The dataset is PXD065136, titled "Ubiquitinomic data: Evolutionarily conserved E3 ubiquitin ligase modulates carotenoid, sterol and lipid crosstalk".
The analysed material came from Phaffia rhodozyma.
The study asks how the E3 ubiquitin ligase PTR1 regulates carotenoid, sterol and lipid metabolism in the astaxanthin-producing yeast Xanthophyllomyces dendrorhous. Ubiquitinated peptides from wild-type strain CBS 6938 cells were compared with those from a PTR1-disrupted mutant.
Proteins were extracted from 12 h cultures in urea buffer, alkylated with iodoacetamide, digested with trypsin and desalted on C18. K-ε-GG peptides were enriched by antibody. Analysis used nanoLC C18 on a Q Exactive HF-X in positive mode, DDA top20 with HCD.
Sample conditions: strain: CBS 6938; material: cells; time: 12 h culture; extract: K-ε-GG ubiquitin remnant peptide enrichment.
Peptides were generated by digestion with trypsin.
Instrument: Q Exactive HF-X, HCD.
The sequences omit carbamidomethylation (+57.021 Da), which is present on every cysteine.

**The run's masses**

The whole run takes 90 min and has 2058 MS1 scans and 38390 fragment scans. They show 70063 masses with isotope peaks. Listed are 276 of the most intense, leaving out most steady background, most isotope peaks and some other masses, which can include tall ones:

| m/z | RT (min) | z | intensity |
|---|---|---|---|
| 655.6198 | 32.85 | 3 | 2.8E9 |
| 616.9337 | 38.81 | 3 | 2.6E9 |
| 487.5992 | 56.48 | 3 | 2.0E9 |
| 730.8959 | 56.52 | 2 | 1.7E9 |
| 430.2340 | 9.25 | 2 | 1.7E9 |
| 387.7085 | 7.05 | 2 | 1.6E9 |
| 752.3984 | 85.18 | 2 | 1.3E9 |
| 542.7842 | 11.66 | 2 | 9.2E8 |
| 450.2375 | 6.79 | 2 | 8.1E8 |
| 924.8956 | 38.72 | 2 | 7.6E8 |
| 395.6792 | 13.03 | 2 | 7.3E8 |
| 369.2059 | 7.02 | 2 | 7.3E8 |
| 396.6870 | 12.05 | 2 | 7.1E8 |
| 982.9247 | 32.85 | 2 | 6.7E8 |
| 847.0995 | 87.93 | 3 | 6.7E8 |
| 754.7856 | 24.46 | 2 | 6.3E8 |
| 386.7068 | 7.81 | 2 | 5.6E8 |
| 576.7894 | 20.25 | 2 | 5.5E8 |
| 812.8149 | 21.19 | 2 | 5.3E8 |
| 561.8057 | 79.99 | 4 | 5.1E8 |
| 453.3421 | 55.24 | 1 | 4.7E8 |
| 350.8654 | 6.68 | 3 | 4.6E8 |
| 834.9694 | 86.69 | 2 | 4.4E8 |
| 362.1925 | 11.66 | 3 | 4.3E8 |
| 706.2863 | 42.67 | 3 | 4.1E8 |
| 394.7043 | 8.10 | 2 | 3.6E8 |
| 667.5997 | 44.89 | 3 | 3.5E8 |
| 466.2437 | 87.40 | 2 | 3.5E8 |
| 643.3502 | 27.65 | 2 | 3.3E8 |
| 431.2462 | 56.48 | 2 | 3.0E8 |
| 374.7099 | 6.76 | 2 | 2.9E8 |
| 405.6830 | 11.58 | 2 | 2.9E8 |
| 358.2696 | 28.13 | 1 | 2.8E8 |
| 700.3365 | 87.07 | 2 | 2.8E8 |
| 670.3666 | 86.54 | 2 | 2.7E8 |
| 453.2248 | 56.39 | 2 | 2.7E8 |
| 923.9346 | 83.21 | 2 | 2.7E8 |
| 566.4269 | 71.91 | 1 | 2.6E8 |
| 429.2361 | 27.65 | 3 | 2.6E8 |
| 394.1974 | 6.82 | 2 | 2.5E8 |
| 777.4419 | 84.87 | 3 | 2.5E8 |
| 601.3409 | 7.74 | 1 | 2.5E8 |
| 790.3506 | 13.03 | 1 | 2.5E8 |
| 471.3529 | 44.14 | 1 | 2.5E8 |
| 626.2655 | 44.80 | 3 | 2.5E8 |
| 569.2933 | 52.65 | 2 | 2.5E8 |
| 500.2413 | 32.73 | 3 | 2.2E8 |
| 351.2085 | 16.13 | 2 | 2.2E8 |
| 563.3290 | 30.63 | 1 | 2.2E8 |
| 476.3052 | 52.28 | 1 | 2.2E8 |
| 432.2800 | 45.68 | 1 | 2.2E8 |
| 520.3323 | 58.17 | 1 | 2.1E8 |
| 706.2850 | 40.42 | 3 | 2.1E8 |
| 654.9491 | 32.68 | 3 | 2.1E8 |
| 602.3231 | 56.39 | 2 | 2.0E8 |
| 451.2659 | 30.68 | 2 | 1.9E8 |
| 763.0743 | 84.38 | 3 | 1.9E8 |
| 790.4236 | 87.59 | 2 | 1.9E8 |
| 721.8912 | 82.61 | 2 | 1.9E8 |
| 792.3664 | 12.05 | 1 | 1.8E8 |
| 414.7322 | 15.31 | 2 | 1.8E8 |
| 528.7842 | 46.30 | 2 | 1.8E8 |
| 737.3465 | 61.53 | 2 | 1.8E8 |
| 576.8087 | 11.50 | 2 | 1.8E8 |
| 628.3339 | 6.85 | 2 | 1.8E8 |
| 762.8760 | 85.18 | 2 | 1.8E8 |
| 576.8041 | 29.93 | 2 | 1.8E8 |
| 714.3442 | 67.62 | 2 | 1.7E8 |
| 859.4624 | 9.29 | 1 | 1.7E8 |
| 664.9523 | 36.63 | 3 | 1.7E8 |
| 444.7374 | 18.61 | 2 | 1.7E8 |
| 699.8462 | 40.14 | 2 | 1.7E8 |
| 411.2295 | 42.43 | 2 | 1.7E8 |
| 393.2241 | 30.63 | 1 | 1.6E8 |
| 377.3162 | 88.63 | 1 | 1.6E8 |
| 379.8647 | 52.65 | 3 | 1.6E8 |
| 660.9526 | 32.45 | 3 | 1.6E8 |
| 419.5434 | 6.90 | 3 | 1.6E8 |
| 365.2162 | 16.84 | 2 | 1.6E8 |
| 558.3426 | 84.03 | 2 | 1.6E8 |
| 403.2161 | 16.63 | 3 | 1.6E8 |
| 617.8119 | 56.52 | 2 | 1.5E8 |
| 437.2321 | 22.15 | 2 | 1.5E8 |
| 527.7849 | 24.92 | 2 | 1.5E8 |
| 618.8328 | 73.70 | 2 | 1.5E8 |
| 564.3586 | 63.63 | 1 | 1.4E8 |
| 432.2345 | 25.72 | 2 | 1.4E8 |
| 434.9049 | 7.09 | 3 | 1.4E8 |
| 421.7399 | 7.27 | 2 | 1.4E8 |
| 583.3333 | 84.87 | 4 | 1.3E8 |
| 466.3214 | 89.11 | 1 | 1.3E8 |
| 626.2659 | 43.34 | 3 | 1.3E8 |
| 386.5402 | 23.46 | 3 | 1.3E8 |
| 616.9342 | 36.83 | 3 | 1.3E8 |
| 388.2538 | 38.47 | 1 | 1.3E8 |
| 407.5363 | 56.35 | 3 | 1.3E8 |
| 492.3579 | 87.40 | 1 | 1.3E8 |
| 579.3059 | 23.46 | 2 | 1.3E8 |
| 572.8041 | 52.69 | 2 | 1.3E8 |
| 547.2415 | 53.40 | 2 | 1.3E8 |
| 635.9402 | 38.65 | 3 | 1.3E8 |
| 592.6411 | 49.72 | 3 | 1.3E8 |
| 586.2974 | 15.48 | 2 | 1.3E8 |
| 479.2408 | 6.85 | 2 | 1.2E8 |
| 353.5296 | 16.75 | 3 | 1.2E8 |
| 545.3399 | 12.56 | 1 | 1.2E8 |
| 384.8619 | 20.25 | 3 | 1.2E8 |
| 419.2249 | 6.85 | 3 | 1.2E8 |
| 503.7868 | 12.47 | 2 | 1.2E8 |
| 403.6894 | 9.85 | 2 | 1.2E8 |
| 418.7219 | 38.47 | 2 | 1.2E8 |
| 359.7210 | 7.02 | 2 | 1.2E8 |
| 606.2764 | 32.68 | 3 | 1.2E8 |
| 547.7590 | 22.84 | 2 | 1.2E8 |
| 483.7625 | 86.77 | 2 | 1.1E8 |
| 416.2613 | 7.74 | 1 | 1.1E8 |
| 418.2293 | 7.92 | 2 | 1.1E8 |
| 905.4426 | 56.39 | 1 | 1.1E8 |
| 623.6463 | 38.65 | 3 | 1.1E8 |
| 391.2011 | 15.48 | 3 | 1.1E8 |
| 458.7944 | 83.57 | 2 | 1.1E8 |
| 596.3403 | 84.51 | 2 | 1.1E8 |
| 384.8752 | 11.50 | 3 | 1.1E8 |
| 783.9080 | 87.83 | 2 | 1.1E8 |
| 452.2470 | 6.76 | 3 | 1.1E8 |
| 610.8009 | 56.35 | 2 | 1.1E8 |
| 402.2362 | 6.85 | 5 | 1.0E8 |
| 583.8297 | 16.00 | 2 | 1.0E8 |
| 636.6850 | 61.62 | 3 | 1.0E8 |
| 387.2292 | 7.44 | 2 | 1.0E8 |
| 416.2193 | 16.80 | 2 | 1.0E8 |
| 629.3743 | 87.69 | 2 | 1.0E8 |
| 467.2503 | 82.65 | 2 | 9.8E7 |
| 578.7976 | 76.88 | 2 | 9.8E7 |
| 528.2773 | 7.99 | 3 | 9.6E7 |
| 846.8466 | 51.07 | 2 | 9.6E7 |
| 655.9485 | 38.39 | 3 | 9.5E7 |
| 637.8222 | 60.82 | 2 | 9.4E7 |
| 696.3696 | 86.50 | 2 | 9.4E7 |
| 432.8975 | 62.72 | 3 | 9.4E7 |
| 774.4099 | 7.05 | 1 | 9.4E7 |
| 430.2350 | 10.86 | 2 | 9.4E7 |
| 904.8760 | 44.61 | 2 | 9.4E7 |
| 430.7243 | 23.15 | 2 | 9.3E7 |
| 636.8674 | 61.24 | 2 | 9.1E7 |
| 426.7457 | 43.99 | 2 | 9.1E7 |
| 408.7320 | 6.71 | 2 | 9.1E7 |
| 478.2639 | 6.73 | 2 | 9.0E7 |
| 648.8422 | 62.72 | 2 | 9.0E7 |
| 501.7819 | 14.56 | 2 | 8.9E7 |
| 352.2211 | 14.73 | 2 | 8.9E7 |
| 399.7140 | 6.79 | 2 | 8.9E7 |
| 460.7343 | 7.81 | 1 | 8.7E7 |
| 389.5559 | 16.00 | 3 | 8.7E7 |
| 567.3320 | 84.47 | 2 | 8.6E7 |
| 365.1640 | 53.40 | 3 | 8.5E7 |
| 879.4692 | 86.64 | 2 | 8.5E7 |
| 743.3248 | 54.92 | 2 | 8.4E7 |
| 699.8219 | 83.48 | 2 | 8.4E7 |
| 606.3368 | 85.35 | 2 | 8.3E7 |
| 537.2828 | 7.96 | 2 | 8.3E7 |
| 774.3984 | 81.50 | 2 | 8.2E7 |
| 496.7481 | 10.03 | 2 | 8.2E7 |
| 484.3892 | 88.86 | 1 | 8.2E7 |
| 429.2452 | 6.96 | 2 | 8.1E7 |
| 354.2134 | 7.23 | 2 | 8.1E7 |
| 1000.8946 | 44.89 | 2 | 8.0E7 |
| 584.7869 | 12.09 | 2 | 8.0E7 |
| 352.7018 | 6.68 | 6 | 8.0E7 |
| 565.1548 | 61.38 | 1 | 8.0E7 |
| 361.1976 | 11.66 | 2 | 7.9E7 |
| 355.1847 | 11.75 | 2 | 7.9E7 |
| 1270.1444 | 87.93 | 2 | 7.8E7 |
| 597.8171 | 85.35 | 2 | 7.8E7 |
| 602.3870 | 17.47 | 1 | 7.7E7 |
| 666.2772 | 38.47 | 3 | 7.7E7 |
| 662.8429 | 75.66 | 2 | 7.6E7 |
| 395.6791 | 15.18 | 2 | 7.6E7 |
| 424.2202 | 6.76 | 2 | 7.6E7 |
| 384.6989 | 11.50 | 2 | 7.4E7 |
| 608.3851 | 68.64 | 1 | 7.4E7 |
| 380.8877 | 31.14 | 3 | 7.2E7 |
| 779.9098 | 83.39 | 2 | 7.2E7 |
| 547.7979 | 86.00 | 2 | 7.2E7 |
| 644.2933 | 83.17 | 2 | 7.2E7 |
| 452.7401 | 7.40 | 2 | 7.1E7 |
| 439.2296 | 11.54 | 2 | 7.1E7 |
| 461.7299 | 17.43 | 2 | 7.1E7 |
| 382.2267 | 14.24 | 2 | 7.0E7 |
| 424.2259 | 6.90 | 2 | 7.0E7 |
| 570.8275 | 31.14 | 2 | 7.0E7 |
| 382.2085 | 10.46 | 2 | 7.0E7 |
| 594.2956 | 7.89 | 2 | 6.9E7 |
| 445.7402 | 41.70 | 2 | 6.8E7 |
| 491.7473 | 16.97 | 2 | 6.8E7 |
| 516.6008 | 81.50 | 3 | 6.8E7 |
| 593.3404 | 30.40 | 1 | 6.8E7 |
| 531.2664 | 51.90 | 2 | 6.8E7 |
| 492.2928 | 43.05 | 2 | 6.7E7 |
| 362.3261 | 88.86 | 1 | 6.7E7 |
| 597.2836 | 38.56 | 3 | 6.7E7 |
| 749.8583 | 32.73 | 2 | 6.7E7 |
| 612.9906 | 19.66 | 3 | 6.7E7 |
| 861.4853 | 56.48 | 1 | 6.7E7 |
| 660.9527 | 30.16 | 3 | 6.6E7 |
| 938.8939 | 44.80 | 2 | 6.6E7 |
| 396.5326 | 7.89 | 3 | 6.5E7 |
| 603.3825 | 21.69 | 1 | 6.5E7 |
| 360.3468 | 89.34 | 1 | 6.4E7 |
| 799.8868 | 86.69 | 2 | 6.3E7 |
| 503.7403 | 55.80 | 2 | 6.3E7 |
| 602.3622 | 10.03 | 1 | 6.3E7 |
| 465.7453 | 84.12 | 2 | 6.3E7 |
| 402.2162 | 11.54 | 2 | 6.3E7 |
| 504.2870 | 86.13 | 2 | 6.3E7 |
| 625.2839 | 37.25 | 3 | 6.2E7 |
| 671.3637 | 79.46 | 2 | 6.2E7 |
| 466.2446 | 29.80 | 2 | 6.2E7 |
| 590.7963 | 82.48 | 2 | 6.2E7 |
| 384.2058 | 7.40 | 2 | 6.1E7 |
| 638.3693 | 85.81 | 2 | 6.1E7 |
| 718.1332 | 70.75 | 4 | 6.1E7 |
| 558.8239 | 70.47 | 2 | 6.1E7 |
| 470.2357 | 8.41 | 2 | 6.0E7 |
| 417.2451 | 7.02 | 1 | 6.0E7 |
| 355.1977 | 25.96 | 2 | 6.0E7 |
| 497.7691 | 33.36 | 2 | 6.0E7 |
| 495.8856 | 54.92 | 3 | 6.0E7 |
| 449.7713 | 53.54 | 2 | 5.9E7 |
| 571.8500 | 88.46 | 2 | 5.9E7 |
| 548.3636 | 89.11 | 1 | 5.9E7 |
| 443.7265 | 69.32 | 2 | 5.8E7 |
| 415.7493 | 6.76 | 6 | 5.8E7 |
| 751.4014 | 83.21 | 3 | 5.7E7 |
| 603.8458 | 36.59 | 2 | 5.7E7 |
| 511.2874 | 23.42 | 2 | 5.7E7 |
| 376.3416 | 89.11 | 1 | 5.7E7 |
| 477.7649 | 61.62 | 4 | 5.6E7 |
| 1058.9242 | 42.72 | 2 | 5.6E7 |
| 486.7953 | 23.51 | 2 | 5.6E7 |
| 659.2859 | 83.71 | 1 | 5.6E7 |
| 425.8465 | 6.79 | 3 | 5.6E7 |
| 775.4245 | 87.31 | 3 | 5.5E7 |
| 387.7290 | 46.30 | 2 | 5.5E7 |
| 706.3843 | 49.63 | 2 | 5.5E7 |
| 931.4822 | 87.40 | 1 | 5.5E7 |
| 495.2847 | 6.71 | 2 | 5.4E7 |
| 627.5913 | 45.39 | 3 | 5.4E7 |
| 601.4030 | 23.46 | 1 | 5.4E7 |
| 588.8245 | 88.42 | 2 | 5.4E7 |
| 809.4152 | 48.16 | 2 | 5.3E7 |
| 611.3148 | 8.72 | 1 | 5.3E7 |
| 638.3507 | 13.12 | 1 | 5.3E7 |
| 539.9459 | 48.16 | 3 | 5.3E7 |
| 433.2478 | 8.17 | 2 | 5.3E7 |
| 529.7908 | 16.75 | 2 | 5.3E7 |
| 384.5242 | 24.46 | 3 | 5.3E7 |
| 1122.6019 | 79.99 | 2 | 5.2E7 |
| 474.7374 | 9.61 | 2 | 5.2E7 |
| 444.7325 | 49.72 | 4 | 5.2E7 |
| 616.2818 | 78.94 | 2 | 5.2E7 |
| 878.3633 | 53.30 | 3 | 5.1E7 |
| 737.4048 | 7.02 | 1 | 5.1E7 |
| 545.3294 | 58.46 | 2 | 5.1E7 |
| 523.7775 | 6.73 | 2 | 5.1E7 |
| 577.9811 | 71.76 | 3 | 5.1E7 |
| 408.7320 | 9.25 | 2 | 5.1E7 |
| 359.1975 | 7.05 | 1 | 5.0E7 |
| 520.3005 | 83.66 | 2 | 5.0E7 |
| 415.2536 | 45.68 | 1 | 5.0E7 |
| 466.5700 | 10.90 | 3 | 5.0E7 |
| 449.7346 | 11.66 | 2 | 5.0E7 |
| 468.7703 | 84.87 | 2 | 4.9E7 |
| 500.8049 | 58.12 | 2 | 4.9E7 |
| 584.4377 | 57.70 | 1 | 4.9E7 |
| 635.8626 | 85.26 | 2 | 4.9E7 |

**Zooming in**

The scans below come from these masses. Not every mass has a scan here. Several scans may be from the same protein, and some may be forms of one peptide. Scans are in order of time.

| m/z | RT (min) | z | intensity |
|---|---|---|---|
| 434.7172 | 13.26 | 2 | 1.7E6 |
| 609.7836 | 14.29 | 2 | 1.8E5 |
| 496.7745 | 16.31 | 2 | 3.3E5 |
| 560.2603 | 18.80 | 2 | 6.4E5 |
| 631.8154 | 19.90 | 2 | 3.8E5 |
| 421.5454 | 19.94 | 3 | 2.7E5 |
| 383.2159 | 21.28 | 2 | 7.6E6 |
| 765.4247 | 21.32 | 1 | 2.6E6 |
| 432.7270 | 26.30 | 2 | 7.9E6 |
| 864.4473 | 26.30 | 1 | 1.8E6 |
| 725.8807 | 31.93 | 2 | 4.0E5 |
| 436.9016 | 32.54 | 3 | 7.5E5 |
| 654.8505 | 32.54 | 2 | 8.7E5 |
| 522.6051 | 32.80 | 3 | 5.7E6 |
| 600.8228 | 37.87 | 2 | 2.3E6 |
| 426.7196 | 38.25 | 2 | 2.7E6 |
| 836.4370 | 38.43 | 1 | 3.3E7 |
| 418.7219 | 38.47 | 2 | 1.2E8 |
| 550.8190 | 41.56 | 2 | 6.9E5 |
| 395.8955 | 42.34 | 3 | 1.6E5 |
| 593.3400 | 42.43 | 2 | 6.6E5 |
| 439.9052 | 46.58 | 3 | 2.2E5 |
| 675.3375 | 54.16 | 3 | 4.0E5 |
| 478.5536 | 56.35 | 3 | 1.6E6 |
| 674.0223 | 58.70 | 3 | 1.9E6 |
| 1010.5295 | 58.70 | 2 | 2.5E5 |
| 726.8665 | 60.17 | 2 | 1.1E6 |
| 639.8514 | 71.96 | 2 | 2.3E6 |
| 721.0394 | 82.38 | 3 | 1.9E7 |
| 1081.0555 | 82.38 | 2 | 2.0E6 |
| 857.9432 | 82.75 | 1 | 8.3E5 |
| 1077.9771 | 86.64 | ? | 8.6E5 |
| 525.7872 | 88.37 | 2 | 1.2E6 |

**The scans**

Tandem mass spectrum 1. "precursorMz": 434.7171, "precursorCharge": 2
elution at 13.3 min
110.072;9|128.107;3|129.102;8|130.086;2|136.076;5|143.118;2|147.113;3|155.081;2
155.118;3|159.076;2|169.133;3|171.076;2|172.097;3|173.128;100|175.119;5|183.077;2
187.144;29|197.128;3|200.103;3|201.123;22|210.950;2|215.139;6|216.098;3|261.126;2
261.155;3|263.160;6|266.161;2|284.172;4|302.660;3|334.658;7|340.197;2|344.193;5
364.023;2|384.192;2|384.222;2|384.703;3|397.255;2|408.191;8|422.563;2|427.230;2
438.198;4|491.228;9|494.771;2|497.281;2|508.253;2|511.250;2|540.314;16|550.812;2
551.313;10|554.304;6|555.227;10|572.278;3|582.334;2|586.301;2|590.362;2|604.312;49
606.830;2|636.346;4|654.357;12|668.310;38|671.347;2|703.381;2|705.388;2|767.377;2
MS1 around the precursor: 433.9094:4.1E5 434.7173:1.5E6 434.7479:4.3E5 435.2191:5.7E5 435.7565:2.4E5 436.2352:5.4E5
Annotation: 147.113: y1, 261.155: y3, 408.191: y4, 555.227: y5, 668.310: y6, 334.658: y6 2+, 767.377: y7, 384.192: y7 2+, 201.123: b2, 129.102: y1-H2O, 130.086: y1-NH3, 344.193: y4-CH4SO, 491.228: y5-CH4SO, 604.312: y6-CH4SO, 302.660: y6-CH4SO 2+, 703.381: y7-CH4SO, 173.128: a2, 261.126: internal-LM[+15.9949]
Best candidate: TVLM[+15.9949]M[+15.9949]GGK, 99%

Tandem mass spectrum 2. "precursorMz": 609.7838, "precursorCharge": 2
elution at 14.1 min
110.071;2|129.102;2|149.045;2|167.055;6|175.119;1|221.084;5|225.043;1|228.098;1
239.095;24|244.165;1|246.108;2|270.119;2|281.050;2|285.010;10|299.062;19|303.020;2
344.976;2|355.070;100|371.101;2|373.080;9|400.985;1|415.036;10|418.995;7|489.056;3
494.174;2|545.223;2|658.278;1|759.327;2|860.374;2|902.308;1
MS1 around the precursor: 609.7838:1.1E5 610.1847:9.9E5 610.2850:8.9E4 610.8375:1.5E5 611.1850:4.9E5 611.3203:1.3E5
Annotation: 270.119: y2, 658.278: y6, 759.327: y7, 860.374: y8, 246.108: b3, 228.098: b3-H2O, 110.071: imm(H)
Best candidate: SGTLTTSETAHN, 90%

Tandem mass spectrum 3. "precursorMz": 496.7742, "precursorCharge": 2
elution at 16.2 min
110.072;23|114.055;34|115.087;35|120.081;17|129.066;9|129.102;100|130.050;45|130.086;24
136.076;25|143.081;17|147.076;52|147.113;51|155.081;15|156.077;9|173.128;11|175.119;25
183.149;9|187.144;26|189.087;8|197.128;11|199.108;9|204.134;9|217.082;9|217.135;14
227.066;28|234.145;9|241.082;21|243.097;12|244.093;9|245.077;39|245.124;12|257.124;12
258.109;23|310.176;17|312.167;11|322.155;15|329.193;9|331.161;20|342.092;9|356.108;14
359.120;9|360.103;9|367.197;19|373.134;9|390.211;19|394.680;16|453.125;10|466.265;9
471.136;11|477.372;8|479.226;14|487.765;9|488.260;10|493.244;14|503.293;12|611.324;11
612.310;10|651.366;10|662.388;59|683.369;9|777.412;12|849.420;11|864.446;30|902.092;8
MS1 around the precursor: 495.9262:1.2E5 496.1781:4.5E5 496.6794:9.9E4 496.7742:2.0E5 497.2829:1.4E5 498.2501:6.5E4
Annotation: 147.113: y1, 310.176: y2, 367.197: y3, 466.265: y4, 662.388: y6, 777.412: y7, 864.446: y8, 331.161: b3, 683.369: b7, 129.102: y1-H2O, 130.086: y1-NH3, 199.108: b2-NH3, 487.765: prec-H2O 2+, 488.260: prec-NH3 2+, 136.076: imm(Y)
Best candidate: KSDPVVGYK, 99%

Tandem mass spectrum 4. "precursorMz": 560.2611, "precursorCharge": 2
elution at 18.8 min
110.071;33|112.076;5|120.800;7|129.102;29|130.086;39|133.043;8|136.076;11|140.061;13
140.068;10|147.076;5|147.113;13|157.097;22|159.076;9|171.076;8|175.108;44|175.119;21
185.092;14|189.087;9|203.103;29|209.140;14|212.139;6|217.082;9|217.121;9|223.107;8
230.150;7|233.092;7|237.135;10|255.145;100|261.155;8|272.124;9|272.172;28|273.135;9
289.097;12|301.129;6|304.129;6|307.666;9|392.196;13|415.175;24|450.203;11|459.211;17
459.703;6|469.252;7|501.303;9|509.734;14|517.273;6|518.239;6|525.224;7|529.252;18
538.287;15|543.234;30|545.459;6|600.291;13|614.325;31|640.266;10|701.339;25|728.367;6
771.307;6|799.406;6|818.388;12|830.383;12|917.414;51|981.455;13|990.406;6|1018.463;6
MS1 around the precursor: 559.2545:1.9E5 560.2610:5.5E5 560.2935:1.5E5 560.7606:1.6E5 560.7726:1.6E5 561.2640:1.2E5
Annotation: 147.113: y1, 392.196: y3, 529.252: y4, 600.291: y5, 701.339: y6, 830.383: y7, 917.414: y8, 459.211: y8 2+, 1018.463: y9, 509.734: y9 2+, 203.103: b2, 129.102: y1-H2O, 130.086: y1-NH3, 450.203: y8-H2O 2+, 185.092: b2-H2O, 272.124: b3-H2O, 175.108: a2, 110.071: imm(H)
Best candidate: TTSETAHNMK, 99%

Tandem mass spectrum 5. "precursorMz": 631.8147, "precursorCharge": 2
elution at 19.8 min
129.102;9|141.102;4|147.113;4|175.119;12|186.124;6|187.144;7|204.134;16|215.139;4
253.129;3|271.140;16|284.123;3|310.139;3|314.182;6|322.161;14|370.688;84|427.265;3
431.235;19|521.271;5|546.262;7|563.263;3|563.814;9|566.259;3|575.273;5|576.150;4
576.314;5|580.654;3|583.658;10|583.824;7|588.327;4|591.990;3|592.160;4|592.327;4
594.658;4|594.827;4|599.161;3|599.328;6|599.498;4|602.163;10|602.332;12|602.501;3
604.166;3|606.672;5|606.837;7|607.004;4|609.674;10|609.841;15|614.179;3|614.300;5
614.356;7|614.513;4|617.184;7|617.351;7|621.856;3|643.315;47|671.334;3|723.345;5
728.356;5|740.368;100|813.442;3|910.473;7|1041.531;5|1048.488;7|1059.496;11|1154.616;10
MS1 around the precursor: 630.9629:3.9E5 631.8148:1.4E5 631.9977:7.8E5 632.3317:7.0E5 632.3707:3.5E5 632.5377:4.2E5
Annotation: 147.113: y1, 204.134: y2, 1048.488: y9, 575.273: y10 2+, 215.139: b2, 1059.496: b9, 129.102: y1-H2O, 186.124: y2-H2O, 187.144: a2
Best candidate: LTSDERELDGK, 90%

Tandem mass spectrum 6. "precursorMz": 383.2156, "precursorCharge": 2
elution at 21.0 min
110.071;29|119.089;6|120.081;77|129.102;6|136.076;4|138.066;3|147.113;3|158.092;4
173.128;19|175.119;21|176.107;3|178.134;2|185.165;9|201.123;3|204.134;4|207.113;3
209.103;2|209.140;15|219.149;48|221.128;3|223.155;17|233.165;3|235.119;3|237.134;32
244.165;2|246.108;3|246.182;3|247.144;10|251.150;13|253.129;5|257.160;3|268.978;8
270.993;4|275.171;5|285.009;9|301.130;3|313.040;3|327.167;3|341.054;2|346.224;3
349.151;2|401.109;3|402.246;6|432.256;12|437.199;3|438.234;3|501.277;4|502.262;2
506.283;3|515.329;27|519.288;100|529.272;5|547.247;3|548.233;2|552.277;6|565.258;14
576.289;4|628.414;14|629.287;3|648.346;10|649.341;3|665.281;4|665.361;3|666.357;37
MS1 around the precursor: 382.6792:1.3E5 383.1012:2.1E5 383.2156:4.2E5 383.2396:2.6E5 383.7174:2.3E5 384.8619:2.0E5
Annotation: 175.119: y1, 432.256: y4, 519.288: y5, 666.357: y6, 247.144: b2, 158.092: y1-NH3, 257.160: y2-NH3, 501.277: y5-H2O, 502.262: y5-NH3, 648.346: y6-H2O, 219.149: a2, 173.128: internal-TV-CO, 201.123: internal-TV, 246.108: internal-SGT, 120.081: imm(F)
Best candidate: VFSGTVR, 98%

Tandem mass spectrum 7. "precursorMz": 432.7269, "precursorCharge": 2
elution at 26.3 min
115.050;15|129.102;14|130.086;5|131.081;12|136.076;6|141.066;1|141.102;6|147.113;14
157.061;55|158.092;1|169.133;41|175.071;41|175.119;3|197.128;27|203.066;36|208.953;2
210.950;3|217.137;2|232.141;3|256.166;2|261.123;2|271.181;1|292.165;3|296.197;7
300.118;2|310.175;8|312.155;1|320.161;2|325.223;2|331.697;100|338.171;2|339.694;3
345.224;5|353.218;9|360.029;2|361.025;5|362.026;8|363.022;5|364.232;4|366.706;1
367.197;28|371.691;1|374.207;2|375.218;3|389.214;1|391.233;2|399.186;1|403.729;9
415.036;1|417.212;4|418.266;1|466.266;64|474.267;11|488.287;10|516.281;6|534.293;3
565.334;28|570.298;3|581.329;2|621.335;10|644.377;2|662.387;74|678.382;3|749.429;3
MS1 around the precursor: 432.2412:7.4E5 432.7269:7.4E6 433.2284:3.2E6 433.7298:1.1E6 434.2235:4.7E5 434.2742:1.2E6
Against scan 3, this peptide measures about 128.09 Da lighter. The peaks in common include scan 3's y1, y2, y3, y4 and y6. Moved by the same mass: that scan's b3 to 203.066 (b2 here).
Annotation: 147.113: y1, 310.175: y2, 367.197: y3, 466.266: y4, 565.334: y5, 662.387: y6, 331.697: y6 2+, 389.214: y7 2+, 203.066: b2, 300.118: b3, 399.186: b4, 129.102: y1-H2O, 130.086: y1-NH3, 292.165: y2-H2O, 175.071: a2, 169.133: internal-PV-CO, 197.128: internal-PV, 256.166: internal-VVG, 296.197: internal-PVV, 312.155: internal-DPV, 320.161: internal-VGY, 353.218: internal-PVVG, 516.281: internal-PVVGY, 136.076: imm(Y)
Best candidate: SDPVVGYK, 99%

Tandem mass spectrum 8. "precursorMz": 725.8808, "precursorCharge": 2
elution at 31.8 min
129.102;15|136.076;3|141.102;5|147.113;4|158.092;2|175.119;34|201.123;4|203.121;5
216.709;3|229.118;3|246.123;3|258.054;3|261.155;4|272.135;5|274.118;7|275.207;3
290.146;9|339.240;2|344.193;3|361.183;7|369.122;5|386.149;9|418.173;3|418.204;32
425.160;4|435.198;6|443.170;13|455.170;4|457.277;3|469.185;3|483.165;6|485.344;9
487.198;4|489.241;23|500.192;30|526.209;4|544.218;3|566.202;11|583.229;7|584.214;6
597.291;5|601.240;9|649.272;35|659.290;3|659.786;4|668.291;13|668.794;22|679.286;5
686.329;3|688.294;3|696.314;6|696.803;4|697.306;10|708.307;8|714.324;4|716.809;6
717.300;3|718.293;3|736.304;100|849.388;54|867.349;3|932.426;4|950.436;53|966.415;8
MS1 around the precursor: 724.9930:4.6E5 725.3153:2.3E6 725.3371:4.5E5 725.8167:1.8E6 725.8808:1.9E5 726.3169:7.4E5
Annotation: 147.113: y1, 275.207: y2, 485.344: y4, 229.118: b2, 487.198: b4, 867.349: b8, 966.415: b9, 129.102: y1-H2O, 584.214: b5-H2O, 201.123: a2
Best candidate: DLEEDHAGVPLKK, 90%

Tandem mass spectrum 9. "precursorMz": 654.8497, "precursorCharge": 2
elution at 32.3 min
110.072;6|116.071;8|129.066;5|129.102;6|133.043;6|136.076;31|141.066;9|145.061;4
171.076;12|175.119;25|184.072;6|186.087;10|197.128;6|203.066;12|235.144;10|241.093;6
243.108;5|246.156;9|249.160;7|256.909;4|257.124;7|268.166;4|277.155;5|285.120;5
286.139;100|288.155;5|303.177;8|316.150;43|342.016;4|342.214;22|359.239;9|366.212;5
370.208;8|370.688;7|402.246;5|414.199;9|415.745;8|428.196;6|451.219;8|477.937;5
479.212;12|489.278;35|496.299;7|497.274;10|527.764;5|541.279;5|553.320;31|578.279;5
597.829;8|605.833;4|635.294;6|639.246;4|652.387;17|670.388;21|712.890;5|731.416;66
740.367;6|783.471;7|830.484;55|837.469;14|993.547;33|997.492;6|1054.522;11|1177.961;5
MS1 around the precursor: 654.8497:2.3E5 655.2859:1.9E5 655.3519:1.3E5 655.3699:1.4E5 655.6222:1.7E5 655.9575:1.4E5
Annotation: 175.119: y1, 303.177: y2, 402.246: y3, 489.278: y4, 731.416: y5, 366.212: y5 2+, 830.484: y6, 415.745: y6 2+, 993.547: y7, 497.274: y7 2+, 203.066: b2, 316.150: b3, 479.212: b4, 578.279: b5, 288.155: a3, 451.219: a4, 249.160: internal-LY-CO, 277.155: internal-LY, 342.214: internal-VK[+114.0429], 136.076: imm(Y)
Best candidate: SDLYVK[+114.0429]SVQR, 99%
Likely interfering peptide: GGAGSGGGSCYGCGQVGHLAR (3+), giving 186.087: b3, 243.108: b4, 246.156: y2, 359.239: y3, 496.299: y4, 553.320: y5, 652.387: y6, 837.469: y8, 1054.522: y10

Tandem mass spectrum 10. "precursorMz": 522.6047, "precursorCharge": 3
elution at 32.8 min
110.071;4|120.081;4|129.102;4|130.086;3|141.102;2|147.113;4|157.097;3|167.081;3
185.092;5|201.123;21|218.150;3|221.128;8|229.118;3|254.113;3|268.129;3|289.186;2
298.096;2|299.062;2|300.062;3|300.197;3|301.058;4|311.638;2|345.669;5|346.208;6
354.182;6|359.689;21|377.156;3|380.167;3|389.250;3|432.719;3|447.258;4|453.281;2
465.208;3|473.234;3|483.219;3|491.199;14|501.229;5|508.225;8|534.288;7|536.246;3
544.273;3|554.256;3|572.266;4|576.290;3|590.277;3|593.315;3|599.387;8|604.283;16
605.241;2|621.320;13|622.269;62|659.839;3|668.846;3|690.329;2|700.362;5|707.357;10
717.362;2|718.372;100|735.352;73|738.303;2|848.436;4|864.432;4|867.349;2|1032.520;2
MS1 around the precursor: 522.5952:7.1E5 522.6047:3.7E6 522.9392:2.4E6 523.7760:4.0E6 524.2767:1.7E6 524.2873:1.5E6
Annotation: 147.113: y1, 389.250: y2, 599.387: y4, 300.197: y4 2+, 668.846: y11 2+, 229.118: b2, 867.349: b8, 129.102: y1-H2O, 130.086: y1-NH3, 659.839: y11-H2O 2+, 201.123: a2, 110.071: imm(H)
Best candidate: DLEEDHAGVPLK[+114.0429]K at M+1, 65%

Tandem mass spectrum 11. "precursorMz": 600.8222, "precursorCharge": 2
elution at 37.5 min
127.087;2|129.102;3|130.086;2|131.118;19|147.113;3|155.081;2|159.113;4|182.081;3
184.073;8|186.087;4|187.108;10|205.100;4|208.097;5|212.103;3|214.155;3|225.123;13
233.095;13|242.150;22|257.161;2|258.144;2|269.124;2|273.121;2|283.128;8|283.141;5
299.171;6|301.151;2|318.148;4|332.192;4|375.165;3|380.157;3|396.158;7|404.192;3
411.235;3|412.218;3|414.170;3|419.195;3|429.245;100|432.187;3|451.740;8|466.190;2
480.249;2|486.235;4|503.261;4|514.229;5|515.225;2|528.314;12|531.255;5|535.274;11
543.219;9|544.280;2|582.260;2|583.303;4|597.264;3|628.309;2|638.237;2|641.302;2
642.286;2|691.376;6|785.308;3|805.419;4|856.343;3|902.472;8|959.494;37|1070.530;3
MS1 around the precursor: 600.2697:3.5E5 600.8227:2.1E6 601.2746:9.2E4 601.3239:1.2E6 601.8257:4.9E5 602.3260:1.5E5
Annotation: 147.113: y1, 332.192: y3, 429.245: y4, 528.314: y5, 691.376: y6, 805.419: y7, 902.472: y8, 451.740: y8 2+, 959.494: y9, 480.249: y9 2+, 544.280: y10 2+, 242.150: b2, 299.171: b3, 129.102: y1-H2O, 130.086: y1-NH3, 257.161: y2-H2O, 258.144: y2-NH3, 411.235: y4-H2O, 412.218: y4-NH3, 1070.530: y10-NH3, 225.123: b2-NH3, 214.155: a2, 127.087: internal-GP-CO, 155.081: internal-GP, 186.087: internal-QG, 212.103: internal-PN, 269.124: internal-GPN, 283.141: internal-QGP, 375.165: internal-PNY, 432.187: internal-GPNY, 628.309: internal-PNYVPG
Best candidate: IQGPNYVPGQK, 99%

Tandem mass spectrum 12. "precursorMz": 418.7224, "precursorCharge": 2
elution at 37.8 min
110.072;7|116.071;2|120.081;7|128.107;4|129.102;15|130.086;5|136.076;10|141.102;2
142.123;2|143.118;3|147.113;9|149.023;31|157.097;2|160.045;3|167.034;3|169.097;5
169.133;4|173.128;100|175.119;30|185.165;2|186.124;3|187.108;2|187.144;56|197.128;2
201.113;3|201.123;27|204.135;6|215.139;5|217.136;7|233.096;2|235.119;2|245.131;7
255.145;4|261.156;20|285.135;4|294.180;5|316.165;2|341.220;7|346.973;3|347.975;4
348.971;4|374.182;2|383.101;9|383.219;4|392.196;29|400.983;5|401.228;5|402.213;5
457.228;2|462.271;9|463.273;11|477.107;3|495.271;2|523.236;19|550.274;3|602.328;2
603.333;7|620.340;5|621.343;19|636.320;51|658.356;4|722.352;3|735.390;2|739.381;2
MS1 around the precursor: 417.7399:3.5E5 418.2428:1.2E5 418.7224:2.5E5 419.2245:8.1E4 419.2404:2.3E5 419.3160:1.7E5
Against scan 1, this peptide measures about 31.99 Da lighter. The peaks in common include that scan's b2, y1 and y3. Shifted by that mass: that scan's y5 to 523.236, y6 to 636.320, y7 to 735.390.
Annotation: 147.113: y1, 204.135: y2, 261.156: y3, 392.196: y4, 523.236: y5, 636.320: y6, 735.390: y7, 201.123: b2, 129.102: y1-H2O, 130.086: y1-NH3, 186.124: y2-H2O, 187.108: y2-NH3, 374.182: y4-H2O, 173.128: a2, 217.136: internal-LM-CO, 245.131: internal-LM
Best candidate: TVLMMGGK, 99%

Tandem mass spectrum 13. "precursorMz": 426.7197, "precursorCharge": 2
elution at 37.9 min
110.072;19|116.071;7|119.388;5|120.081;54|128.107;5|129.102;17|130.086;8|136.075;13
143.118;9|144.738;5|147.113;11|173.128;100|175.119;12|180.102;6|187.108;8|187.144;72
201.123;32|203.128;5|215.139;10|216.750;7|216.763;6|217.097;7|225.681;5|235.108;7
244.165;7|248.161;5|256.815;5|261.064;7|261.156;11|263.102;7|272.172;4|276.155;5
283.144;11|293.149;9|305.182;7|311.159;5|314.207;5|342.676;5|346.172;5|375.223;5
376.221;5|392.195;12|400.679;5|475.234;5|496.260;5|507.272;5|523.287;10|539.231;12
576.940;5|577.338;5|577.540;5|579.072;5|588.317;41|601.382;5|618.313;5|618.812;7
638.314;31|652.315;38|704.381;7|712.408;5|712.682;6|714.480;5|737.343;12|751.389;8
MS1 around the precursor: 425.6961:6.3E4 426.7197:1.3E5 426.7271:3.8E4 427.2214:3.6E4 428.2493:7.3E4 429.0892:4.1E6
Relative to scan 1, the neutral mass is about 15.99 Da lighter. The peaks in common include scan 1's b2, y1 and y3. Moved by the same mass: scan 1's y4 to 392.195, y5 to 539.231, y6 to 652.315, y7 to 751.389.
Annotation: 147.113: y1, 261.156: y3, 392.195: y4, 539.231: y5, 652.315: y6, 751.389: y7, 201.123: b2, 314.207: b3, 129.102: y1-H2O, 130.086: y1-NH3, 187.108: y2-NH3, 475.234: y5-CH4SO, 588.317: y6-CH4SO, 173.128: a2
Best candidate: TVLM[+15.9949]MGGK, 90%; alternatively TVLMM[+15.9949]GGK, 10%

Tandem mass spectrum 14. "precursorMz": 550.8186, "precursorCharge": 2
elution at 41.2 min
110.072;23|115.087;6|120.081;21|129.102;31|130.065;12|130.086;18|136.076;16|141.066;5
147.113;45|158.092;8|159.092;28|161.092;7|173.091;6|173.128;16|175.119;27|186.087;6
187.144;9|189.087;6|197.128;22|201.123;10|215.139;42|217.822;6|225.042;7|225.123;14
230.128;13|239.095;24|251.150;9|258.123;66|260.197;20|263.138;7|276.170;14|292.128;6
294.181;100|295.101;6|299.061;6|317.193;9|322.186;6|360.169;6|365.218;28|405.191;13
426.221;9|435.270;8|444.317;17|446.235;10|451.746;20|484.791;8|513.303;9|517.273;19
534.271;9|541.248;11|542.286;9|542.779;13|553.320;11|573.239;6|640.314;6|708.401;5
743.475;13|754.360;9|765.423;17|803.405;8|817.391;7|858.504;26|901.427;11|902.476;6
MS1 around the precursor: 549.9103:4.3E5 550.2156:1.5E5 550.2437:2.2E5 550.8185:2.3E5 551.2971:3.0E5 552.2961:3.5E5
Annotation: 147.113: y1, 260.197: y2, 444.317: y4, 743.475: y6, 858.504: y7, 129.102: y1-H2O, 130.086: y1-NH3, 225.123: b2-H2O, 215.139: a2
Best candidate: ELDGK[+114.0429]ALLK, 99%
Likely interfering peptide: TGYHNPCGGWAEAAR (3+), giving 175.119: y1, 317.193: y3, 446.235: y4, 517.273: y5, 573.239: b5, 817.391: y8

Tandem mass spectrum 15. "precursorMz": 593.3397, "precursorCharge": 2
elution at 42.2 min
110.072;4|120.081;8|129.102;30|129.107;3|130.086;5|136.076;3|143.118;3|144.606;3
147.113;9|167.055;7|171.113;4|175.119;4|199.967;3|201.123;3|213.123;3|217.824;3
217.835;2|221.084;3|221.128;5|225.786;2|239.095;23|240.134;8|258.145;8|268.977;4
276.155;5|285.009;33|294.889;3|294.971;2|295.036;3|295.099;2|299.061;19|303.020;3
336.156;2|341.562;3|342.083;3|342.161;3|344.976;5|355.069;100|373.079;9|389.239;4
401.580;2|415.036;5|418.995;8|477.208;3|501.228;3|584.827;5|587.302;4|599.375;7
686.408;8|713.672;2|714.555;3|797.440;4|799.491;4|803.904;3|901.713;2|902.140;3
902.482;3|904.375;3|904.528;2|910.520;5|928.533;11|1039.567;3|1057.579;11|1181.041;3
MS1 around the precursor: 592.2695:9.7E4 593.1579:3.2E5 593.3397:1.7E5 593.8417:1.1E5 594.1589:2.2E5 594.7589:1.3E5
Annotation: 147.113: y1, 276.155: y2, 389.239: y3, 599.375: y5, 686.408: y6, 799.491: y7, 928.533: y8, 1057.579: y9, 258.145: b2, 587.302: b5, 797.440: b7, 910.520: b8, 1039.567: b9, 129.102: y1-H2O, 130.086: y1-NH3, 240.134: b2-H2O, 584.827: prec-NH3 2+
Best candidate: KEEISPLLEK, 99%

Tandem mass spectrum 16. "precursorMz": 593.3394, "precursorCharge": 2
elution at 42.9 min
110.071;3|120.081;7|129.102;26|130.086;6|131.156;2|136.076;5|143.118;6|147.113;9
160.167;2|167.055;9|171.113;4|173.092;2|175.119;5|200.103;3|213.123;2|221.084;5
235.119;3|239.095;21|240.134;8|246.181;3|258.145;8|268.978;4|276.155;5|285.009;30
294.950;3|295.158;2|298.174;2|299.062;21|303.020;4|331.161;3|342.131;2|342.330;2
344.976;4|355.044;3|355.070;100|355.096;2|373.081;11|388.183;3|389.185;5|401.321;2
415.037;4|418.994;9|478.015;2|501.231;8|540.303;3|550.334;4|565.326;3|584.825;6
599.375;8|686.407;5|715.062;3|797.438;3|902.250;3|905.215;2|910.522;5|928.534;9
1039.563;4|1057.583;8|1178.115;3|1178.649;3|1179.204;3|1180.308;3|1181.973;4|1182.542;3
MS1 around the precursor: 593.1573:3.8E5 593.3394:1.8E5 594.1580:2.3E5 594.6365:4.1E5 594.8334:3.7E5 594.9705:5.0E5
The same precursor as scan 15. Shared peaks include scan 15's b8, b9, y1, y2, y5, y6, y8 and y9.
Annotation: 147.113: y1, 276.155: y2, 599.375: y5, 686.407: y6, 928.534: y8, 1057.583: y9, 258.145: b2, 797.438: b7, 910.522: b8, 1039.563: b9, 129.102: y1-H2O, 130.086: y1-NH3, 240.134: b2-H2O, 584.825: prec-NH3 2+
Best candidate: KEEISPLLEK, 99%

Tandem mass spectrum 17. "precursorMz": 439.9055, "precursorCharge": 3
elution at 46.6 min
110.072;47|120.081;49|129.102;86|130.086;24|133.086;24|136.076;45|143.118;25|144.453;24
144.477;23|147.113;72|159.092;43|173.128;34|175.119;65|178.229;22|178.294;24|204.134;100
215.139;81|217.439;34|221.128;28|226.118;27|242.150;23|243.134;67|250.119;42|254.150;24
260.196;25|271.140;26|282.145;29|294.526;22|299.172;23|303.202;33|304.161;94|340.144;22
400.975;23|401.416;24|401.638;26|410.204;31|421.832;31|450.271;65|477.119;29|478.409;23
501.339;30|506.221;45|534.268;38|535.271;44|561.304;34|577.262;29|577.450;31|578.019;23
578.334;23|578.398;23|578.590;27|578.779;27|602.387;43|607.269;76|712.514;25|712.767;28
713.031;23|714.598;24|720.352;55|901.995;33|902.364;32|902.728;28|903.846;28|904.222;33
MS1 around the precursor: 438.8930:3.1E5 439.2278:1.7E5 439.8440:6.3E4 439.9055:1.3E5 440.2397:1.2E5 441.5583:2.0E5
Annotation: 175.119: y1, 304.161: y2, 506.221: y4, 607.269: y5, 720.352: y6, 243.134: b2, 215.139: a2
Best candidate: LEIK[+114.0429]LTSDER, 99%

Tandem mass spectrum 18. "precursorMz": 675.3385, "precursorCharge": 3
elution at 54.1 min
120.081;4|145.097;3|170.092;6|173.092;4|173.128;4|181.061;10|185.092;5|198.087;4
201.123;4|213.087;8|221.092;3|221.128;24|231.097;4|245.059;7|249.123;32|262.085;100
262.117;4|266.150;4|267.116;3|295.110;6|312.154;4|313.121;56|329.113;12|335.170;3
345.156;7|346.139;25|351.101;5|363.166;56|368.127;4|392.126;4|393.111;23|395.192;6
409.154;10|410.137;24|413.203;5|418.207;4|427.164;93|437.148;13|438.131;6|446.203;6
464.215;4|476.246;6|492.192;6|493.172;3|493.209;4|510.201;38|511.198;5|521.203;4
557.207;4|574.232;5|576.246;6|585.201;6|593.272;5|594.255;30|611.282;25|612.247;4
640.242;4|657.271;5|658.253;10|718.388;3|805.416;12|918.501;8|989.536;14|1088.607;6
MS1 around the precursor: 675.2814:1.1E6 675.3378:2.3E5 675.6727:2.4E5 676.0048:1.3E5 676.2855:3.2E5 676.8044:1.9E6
Annotation: 718.388: y5, 805.416: y6, 918.501: y7, 989.536: y8, 1088.607: y9, 231.097: b2, 213.087: b2-H2O, 312.154: b3-H2O, 413.203: b4-H2O
Best candidate: ETVTAESSMVALSKSQNK[+114.0429], 75%; alternatively ETVTAESSMVALSK[+114.0429]SQNK, 15%

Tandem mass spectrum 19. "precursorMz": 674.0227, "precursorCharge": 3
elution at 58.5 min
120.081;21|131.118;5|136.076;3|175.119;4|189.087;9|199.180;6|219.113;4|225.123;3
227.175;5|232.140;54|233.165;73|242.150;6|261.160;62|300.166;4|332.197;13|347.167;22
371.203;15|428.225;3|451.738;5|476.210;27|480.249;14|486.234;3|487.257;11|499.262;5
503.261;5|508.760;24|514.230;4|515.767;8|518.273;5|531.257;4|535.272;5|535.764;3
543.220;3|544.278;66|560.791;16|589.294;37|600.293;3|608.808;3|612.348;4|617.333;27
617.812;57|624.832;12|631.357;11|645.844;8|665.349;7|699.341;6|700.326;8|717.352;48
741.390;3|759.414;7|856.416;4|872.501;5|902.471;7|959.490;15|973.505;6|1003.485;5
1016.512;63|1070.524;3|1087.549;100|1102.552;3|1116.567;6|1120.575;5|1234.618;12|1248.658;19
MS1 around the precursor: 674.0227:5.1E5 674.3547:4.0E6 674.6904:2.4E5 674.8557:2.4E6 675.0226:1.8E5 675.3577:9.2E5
Annotation: 261.160: y1, 1248.658: y10, 624.832: y10 2+, 242.150: b2, 665.349: y11-H2O 2+, 225.123: b2-NH3, 136.076: imm(Y)
Best candidate: IQGPNYVPGQKSDLYVK[+114.0429], 60%
Likely interfering peptide: LIFAGKQLEDGR (2+), giving 175.119: y1, 227.175: b2, 232.140: y2, 347.167: y3, 476.210: y4, 589.294: y5, 717.352: y6, 902.471: y8, 973.505: y9, 1120.575: y10

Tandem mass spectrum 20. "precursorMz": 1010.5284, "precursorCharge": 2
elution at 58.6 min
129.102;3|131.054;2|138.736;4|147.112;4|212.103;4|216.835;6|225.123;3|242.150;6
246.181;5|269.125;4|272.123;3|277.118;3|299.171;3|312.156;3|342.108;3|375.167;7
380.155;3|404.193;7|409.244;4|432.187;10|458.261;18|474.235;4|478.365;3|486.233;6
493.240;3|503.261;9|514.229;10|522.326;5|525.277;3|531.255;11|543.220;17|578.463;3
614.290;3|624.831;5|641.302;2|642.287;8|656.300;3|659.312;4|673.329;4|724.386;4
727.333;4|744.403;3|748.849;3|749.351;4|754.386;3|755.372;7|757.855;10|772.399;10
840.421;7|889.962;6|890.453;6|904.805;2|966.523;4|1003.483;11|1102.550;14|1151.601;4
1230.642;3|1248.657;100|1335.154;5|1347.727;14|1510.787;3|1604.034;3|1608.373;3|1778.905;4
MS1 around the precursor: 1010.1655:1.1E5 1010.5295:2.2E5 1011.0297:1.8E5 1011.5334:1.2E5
Compared with scan 11, the neutral mass is about 819.41 Da heavier. Recurring here: scan 11's b2, b3 and y1. Shifted by that mass: that scan's y3 to 1151.601 (y9 here), y4 to 1248.657 (y10 here), y5 to 1347.727 (y11 here), y6 to 1510.787 (y12 here), y9 to 1778.905 (y15 here).
Annotation: 147.112: y1, 246.181: y2, 409.244: y3, 522.326: y4, 724.386: y6, 966.523: y7, 1151.601: y9, 1248.657: y10, 624.831: y10 2+, 1347.727: y11, 1510.787: y12, 1778.905: y15, 889.962: y15 2+, 242.150: b2, 299.171: b3, 673.329: b6, 772.399: b7, 129.102: y1-H2O, 1230.642: y10-H2O, 225.123: b2-NH3, 493.240: b5-NH3, 656.300: b6-NH3, 754.386: b7-H2O, 755.372: b7-NH3, 744.403: a7, 212.103: internal-PN, 269.125: internal-GPN, 375.167: internal-PNY, 432.187: internal-GPNY, 474.235: internal-PNYV, 525.277: internal-PGQK[+114.0429], 727.333: internal-PGQK[+114.0429]SD
Best candidate: IQGPNYVPGQK[+114.0429]SDLYVK, 99%

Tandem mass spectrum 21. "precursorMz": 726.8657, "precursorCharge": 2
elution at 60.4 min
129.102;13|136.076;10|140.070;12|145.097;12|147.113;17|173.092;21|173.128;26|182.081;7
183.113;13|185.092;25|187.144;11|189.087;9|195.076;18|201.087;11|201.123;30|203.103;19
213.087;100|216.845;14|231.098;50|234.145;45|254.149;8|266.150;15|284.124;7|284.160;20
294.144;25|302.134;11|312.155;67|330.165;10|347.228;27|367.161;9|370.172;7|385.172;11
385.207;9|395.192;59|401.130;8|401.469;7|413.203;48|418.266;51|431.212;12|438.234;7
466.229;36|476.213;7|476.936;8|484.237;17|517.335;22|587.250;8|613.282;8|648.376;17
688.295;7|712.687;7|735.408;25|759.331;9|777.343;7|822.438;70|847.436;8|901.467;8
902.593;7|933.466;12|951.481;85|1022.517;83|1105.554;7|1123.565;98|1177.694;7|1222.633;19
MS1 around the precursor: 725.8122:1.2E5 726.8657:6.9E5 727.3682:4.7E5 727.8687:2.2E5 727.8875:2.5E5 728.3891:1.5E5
Annotation: 147.113: y1, 234.145: y2, 347.228: y3, 418.266: y4, 517.335: y5, 648.376: y6, 735.408: y7, 822.438: y8, 951.481: y9, 1022.517: y10, 1123.565: y11, 1222.633: y12, 231.098: b2, 330.165: b3, 431.212: b4, 129.102: y1-H2O, 933.466: y9-H2O, 1105.554: y11-H2O, 213.087: b2-H2O, 312.155: b3-H2O, 413.203: b4-H2O, 484.237: b5-H2O, 613.282: b6-H2O, 203.103: a2, 145.097: internal-TA-CO, 173.092: internal-TA, 173.128: internal-TV-CO, 183.113: internal-TV-H2O, 201.087: internal-AE, 201.123: internal-TV, 284.124: internal-TAE-H2O, 302.134: internal-TAE
Best candidate: ETVTAESSMVALSK, 99%

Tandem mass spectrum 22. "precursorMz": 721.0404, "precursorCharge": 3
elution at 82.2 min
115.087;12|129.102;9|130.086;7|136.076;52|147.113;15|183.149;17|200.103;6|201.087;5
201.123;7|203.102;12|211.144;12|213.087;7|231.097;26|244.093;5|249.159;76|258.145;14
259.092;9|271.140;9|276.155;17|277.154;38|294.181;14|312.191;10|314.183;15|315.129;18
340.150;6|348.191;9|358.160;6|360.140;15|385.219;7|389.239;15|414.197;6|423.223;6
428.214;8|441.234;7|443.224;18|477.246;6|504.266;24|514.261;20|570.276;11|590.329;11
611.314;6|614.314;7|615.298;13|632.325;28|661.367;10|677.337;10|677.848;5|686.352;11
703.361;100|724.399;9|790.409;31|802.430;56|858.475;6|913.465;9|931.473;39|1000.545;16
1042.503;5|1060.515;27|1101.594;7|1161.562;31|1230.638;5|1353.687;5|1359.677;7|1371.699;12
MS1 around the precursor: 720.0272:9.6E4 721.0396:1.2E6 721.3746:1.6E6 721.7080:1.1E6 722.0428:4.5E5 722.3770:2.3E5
Annotation: 147.113: y1, 276.155: y2, 389.239: y3, 504.266: y4, 632.325: y5, 703.361: y6, 802.430: y7, 931.473: y8, 1060.515: y9, 1161.562: y10, 1371.699: y12, 686.352: y12 2+, 277.154: b2, 348.191: b3, 590.329: b4, 661.367: b5, 790.409: b6, 1000.545: b8, 1101.594: b9, 1230.638: b10, 1359.677: b11, 129.102: y1-H2O, 130.086: y1-NH3, 258.145: y2-H2O, 614.314: y5-H2O, 615.298: y5-NH3, 913.465: y8-H2O, 1042.503: y9-H2O, 1353.687: y12-H2O, 249.159: a2, 183.149: internal-PL-CO, 200.103: internal-AQ, 201.087: internal-AE, 203.102: internal-TE-CO, 211.144: internal-PL, 213.087: internal-TE-H2O, 231.097: internal-TE, 244.093: internal-QD, 259.092: internal-EE, 294.181: internal-PLT-H2O, 312.191: internal-PLT, 314.183: internal-AK[+114.0429], 315.129: internal-AQD, 340.150: internal-EEV-H2O, 358.160: internal-EEV, 360.140: internal-TEE, 385.219: internal-AK[+114.0429]A, 414.197: internal-VAQD, 428.214: internal-EVAQ, 441.234: internal-EPLT, 443.224: internal-K[+114.0429]AE, 477.246: internal-YAK[+114.0429], 514.261: internal-AK[+114.0429]AE, 570.276: internal-PLTEE, 136.076: imm(Y)
Best candidate: LYAK[+114.0429]AEPLTEEVAQDIEK, 99%

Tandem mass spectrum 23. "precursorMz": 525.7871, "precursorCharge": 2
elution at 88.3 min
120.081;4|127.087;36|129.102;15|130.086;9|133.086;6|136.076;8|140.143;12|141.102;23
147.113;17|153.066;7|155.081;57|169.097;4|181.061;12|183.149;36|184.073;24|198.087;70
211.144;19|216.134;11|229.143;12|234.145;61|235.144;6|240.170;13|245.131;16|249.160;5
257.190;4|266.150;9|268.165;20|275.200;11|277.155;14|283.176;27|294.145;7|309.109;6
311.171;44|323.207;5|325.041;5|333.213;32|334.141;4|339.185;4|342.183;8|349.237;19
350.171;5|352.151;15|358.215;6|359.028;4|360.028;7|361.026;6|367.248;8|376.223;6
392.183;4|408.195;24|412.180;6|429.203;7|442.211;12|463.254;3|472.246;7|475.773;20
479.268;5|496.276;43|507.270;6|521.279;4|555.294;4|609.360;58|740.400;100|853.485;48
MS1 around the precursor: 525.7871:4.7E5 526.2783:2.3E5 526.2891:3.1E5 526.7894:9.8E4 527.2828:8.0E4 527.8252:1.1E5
Annotation: 147.113: y1, 234.145: y2, 333.213: y3, 496.276: y4, 609.360: y5, 740.400: y6, 853.485: y7, 475.773: y8 2+, 198.087: b2, 311.171: b3, 442.211: b4, 555.294: b5, 129.102: y1-H2O, 130.086: y1-NH3, 216.134: y2-H2O, 283.176: a3, 183.149: internal-PL-CO, 211.144: internal-PL, 245.131: internal-LM, 249.160: internal-LY-CO, 277.155: internal-LY, 342.183: internal-PLM, 350.171: internal-YVS, 358.215: internal-LML, 376.223: internal-LYV, 408.195: internal-MLY, 463.254: internal-LYVS, 521.279: internal-LMLY, 136.076: imm(Y)
Best candidate: [+43.0058]-GPLMLYVSK, 85%

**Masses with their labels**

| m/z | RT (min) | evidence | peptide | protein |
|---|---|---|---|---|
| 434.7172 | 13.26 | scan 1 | TVLM[+15.9949]M[+15.9949]GGK | Elongation factor 2 (A0A0F7SHF5) |
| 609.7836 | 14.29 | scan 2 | SGTLTTSETAHN | Elongation factor 2 (A0A0F7SHF5) |
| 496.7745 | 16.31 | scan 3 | KSDPVVGYK | Elongation factor 2 (A0A0F7SHF5) |
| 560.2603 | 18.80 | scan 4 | TTSETAHNMK | Elongation factor 2 (A0A0F7SHF5) |
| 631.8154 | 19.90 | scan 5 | LTSDERELDGK | Elongation factor 2 (A0A0F7SHF5) |
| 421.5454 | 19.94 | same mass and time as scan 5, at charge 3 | LTSDERELDGK | Elongation factor 2 (A0A0F7SHF5) |
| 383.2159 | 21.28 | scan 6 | VFSGTVR | Elongation factor 2 (A0A0F7SHF5) |
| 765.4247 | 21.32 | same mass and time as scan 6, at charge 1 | VFSGTVR | Elongation factor 2 (A0A0F7SHF5) |
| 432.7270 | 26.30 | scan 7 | SDPVVGYK | Elongation factor 2 (A0A0F7SHF5) |
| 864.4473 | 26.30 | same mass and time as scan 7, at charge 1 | SDPVVGYK | Elongation factor 2 (A0A0F7SHF5) |
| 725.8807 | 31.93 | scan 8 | DLEEDHAGVPLKK | Elongation factor 2 (A0A0F7SHF5) |
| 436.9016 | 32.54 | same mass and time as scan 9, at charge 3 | SDLYVK[+114.0429]SVQR | Elongation factor 2 (A0A0F7SHF5) |
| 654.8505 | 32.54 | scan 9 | SDLYVK[+114.0429]SVQR | Elongation factor 2 (A0A0F7SHF5) |
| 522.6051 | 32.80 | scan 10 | DLEEDHAGVPLK[+114.0429]K at M+1 (uncertain) | Elongation factor 2 (A0A0F7SHF5), if the peptide is right |
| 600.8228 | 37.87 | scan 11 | IQGPNYVPGQK | Elongation factor 2 (A0A0F7SHF5) |
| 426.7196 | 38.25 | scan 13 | TVLM[+15.9949]MGGK (site uncertain) | Elongation factor 2 (A0A0F7SHF5) |
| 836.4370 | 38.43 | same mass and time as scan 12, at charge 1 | TVLMMGGK | Elongation factor 2 (A0A0F7SHF5) |
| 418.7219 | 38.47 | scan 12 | TVLMMGGK | Elongation factor 2 (A0A0F7SHF5) |
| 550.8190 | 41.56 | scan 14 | ELDGK[+114.0429]ALLK | Elongation factor 2 (A0A0F7SHF5) |
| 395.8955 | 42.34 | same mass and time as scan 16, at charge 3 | KEEISPLLEK | Elongation factor 2 (A0A0F7SHF5) |
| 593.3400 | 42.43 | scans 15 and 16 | KEEISPLLEK | Elongation factor 2 (A0A0F7SHF5) |
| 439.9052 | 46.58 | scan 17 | LEIK[+114.0429]LTSDER | Elongation factor 2 (A0A0F7SHF5) |
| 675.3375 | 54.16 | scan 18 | ETVTAESSMVALSKSQNK[+114.0429] (site uncertain) | Elongation factor 2 (A0A0F7SHF5) |
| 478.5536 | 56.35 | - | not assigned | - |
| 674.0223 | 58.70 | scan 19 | IQGPNYVPGQKSDLYVK[+114.0429] (uncertain) | Elongation factor 2 (A0A0F7SHF5), if the peptide is right |
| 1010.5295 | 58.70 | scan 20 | IQGPNYVPGQK[+114.0429]SDLYVK | Elongation factor 2 (A0A0F7SHF5) |
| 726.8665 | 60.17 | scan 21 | ETVTAESSMVALSK | Elongation factor 2 (A0A0F7SHF5) |
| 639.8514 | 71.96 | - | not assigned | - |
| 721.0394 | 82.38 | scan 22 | LYAK[+114.0429]AEPLTEEVAQDIEK | Elongation factor 2 (A0A0F7SHF5) |
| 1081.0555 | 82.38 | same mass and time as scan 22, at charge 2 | LYAK[+114.0429]AEPLTEEVAQDIEK | Elongation factor 2 (A0A0F7SHF5) |
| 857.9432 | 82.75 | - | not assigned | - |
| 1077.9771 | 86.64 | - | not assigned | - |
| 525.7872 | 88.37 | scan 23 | [+43.0058]-GPLMLYVSK | Elongation factor 2 (A0A0F7SHF5) |

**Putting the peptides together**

- Scans 1, 2, 3, 4, 5, 6, 7, 8, 9, 11, 12, 13, 14, 15, 16, 17, 18, 20, 21, 22 and 23: 18 peptides of Elongation factor 2 (A0A0F7SHF5, Phaffia rhodozyma). These scans cover residues 285-313, 368-376, 392-398, 405-433, 458-471, 536-574 and 578-595 of its 834 residues. Scans 10 and 19 may belong here too.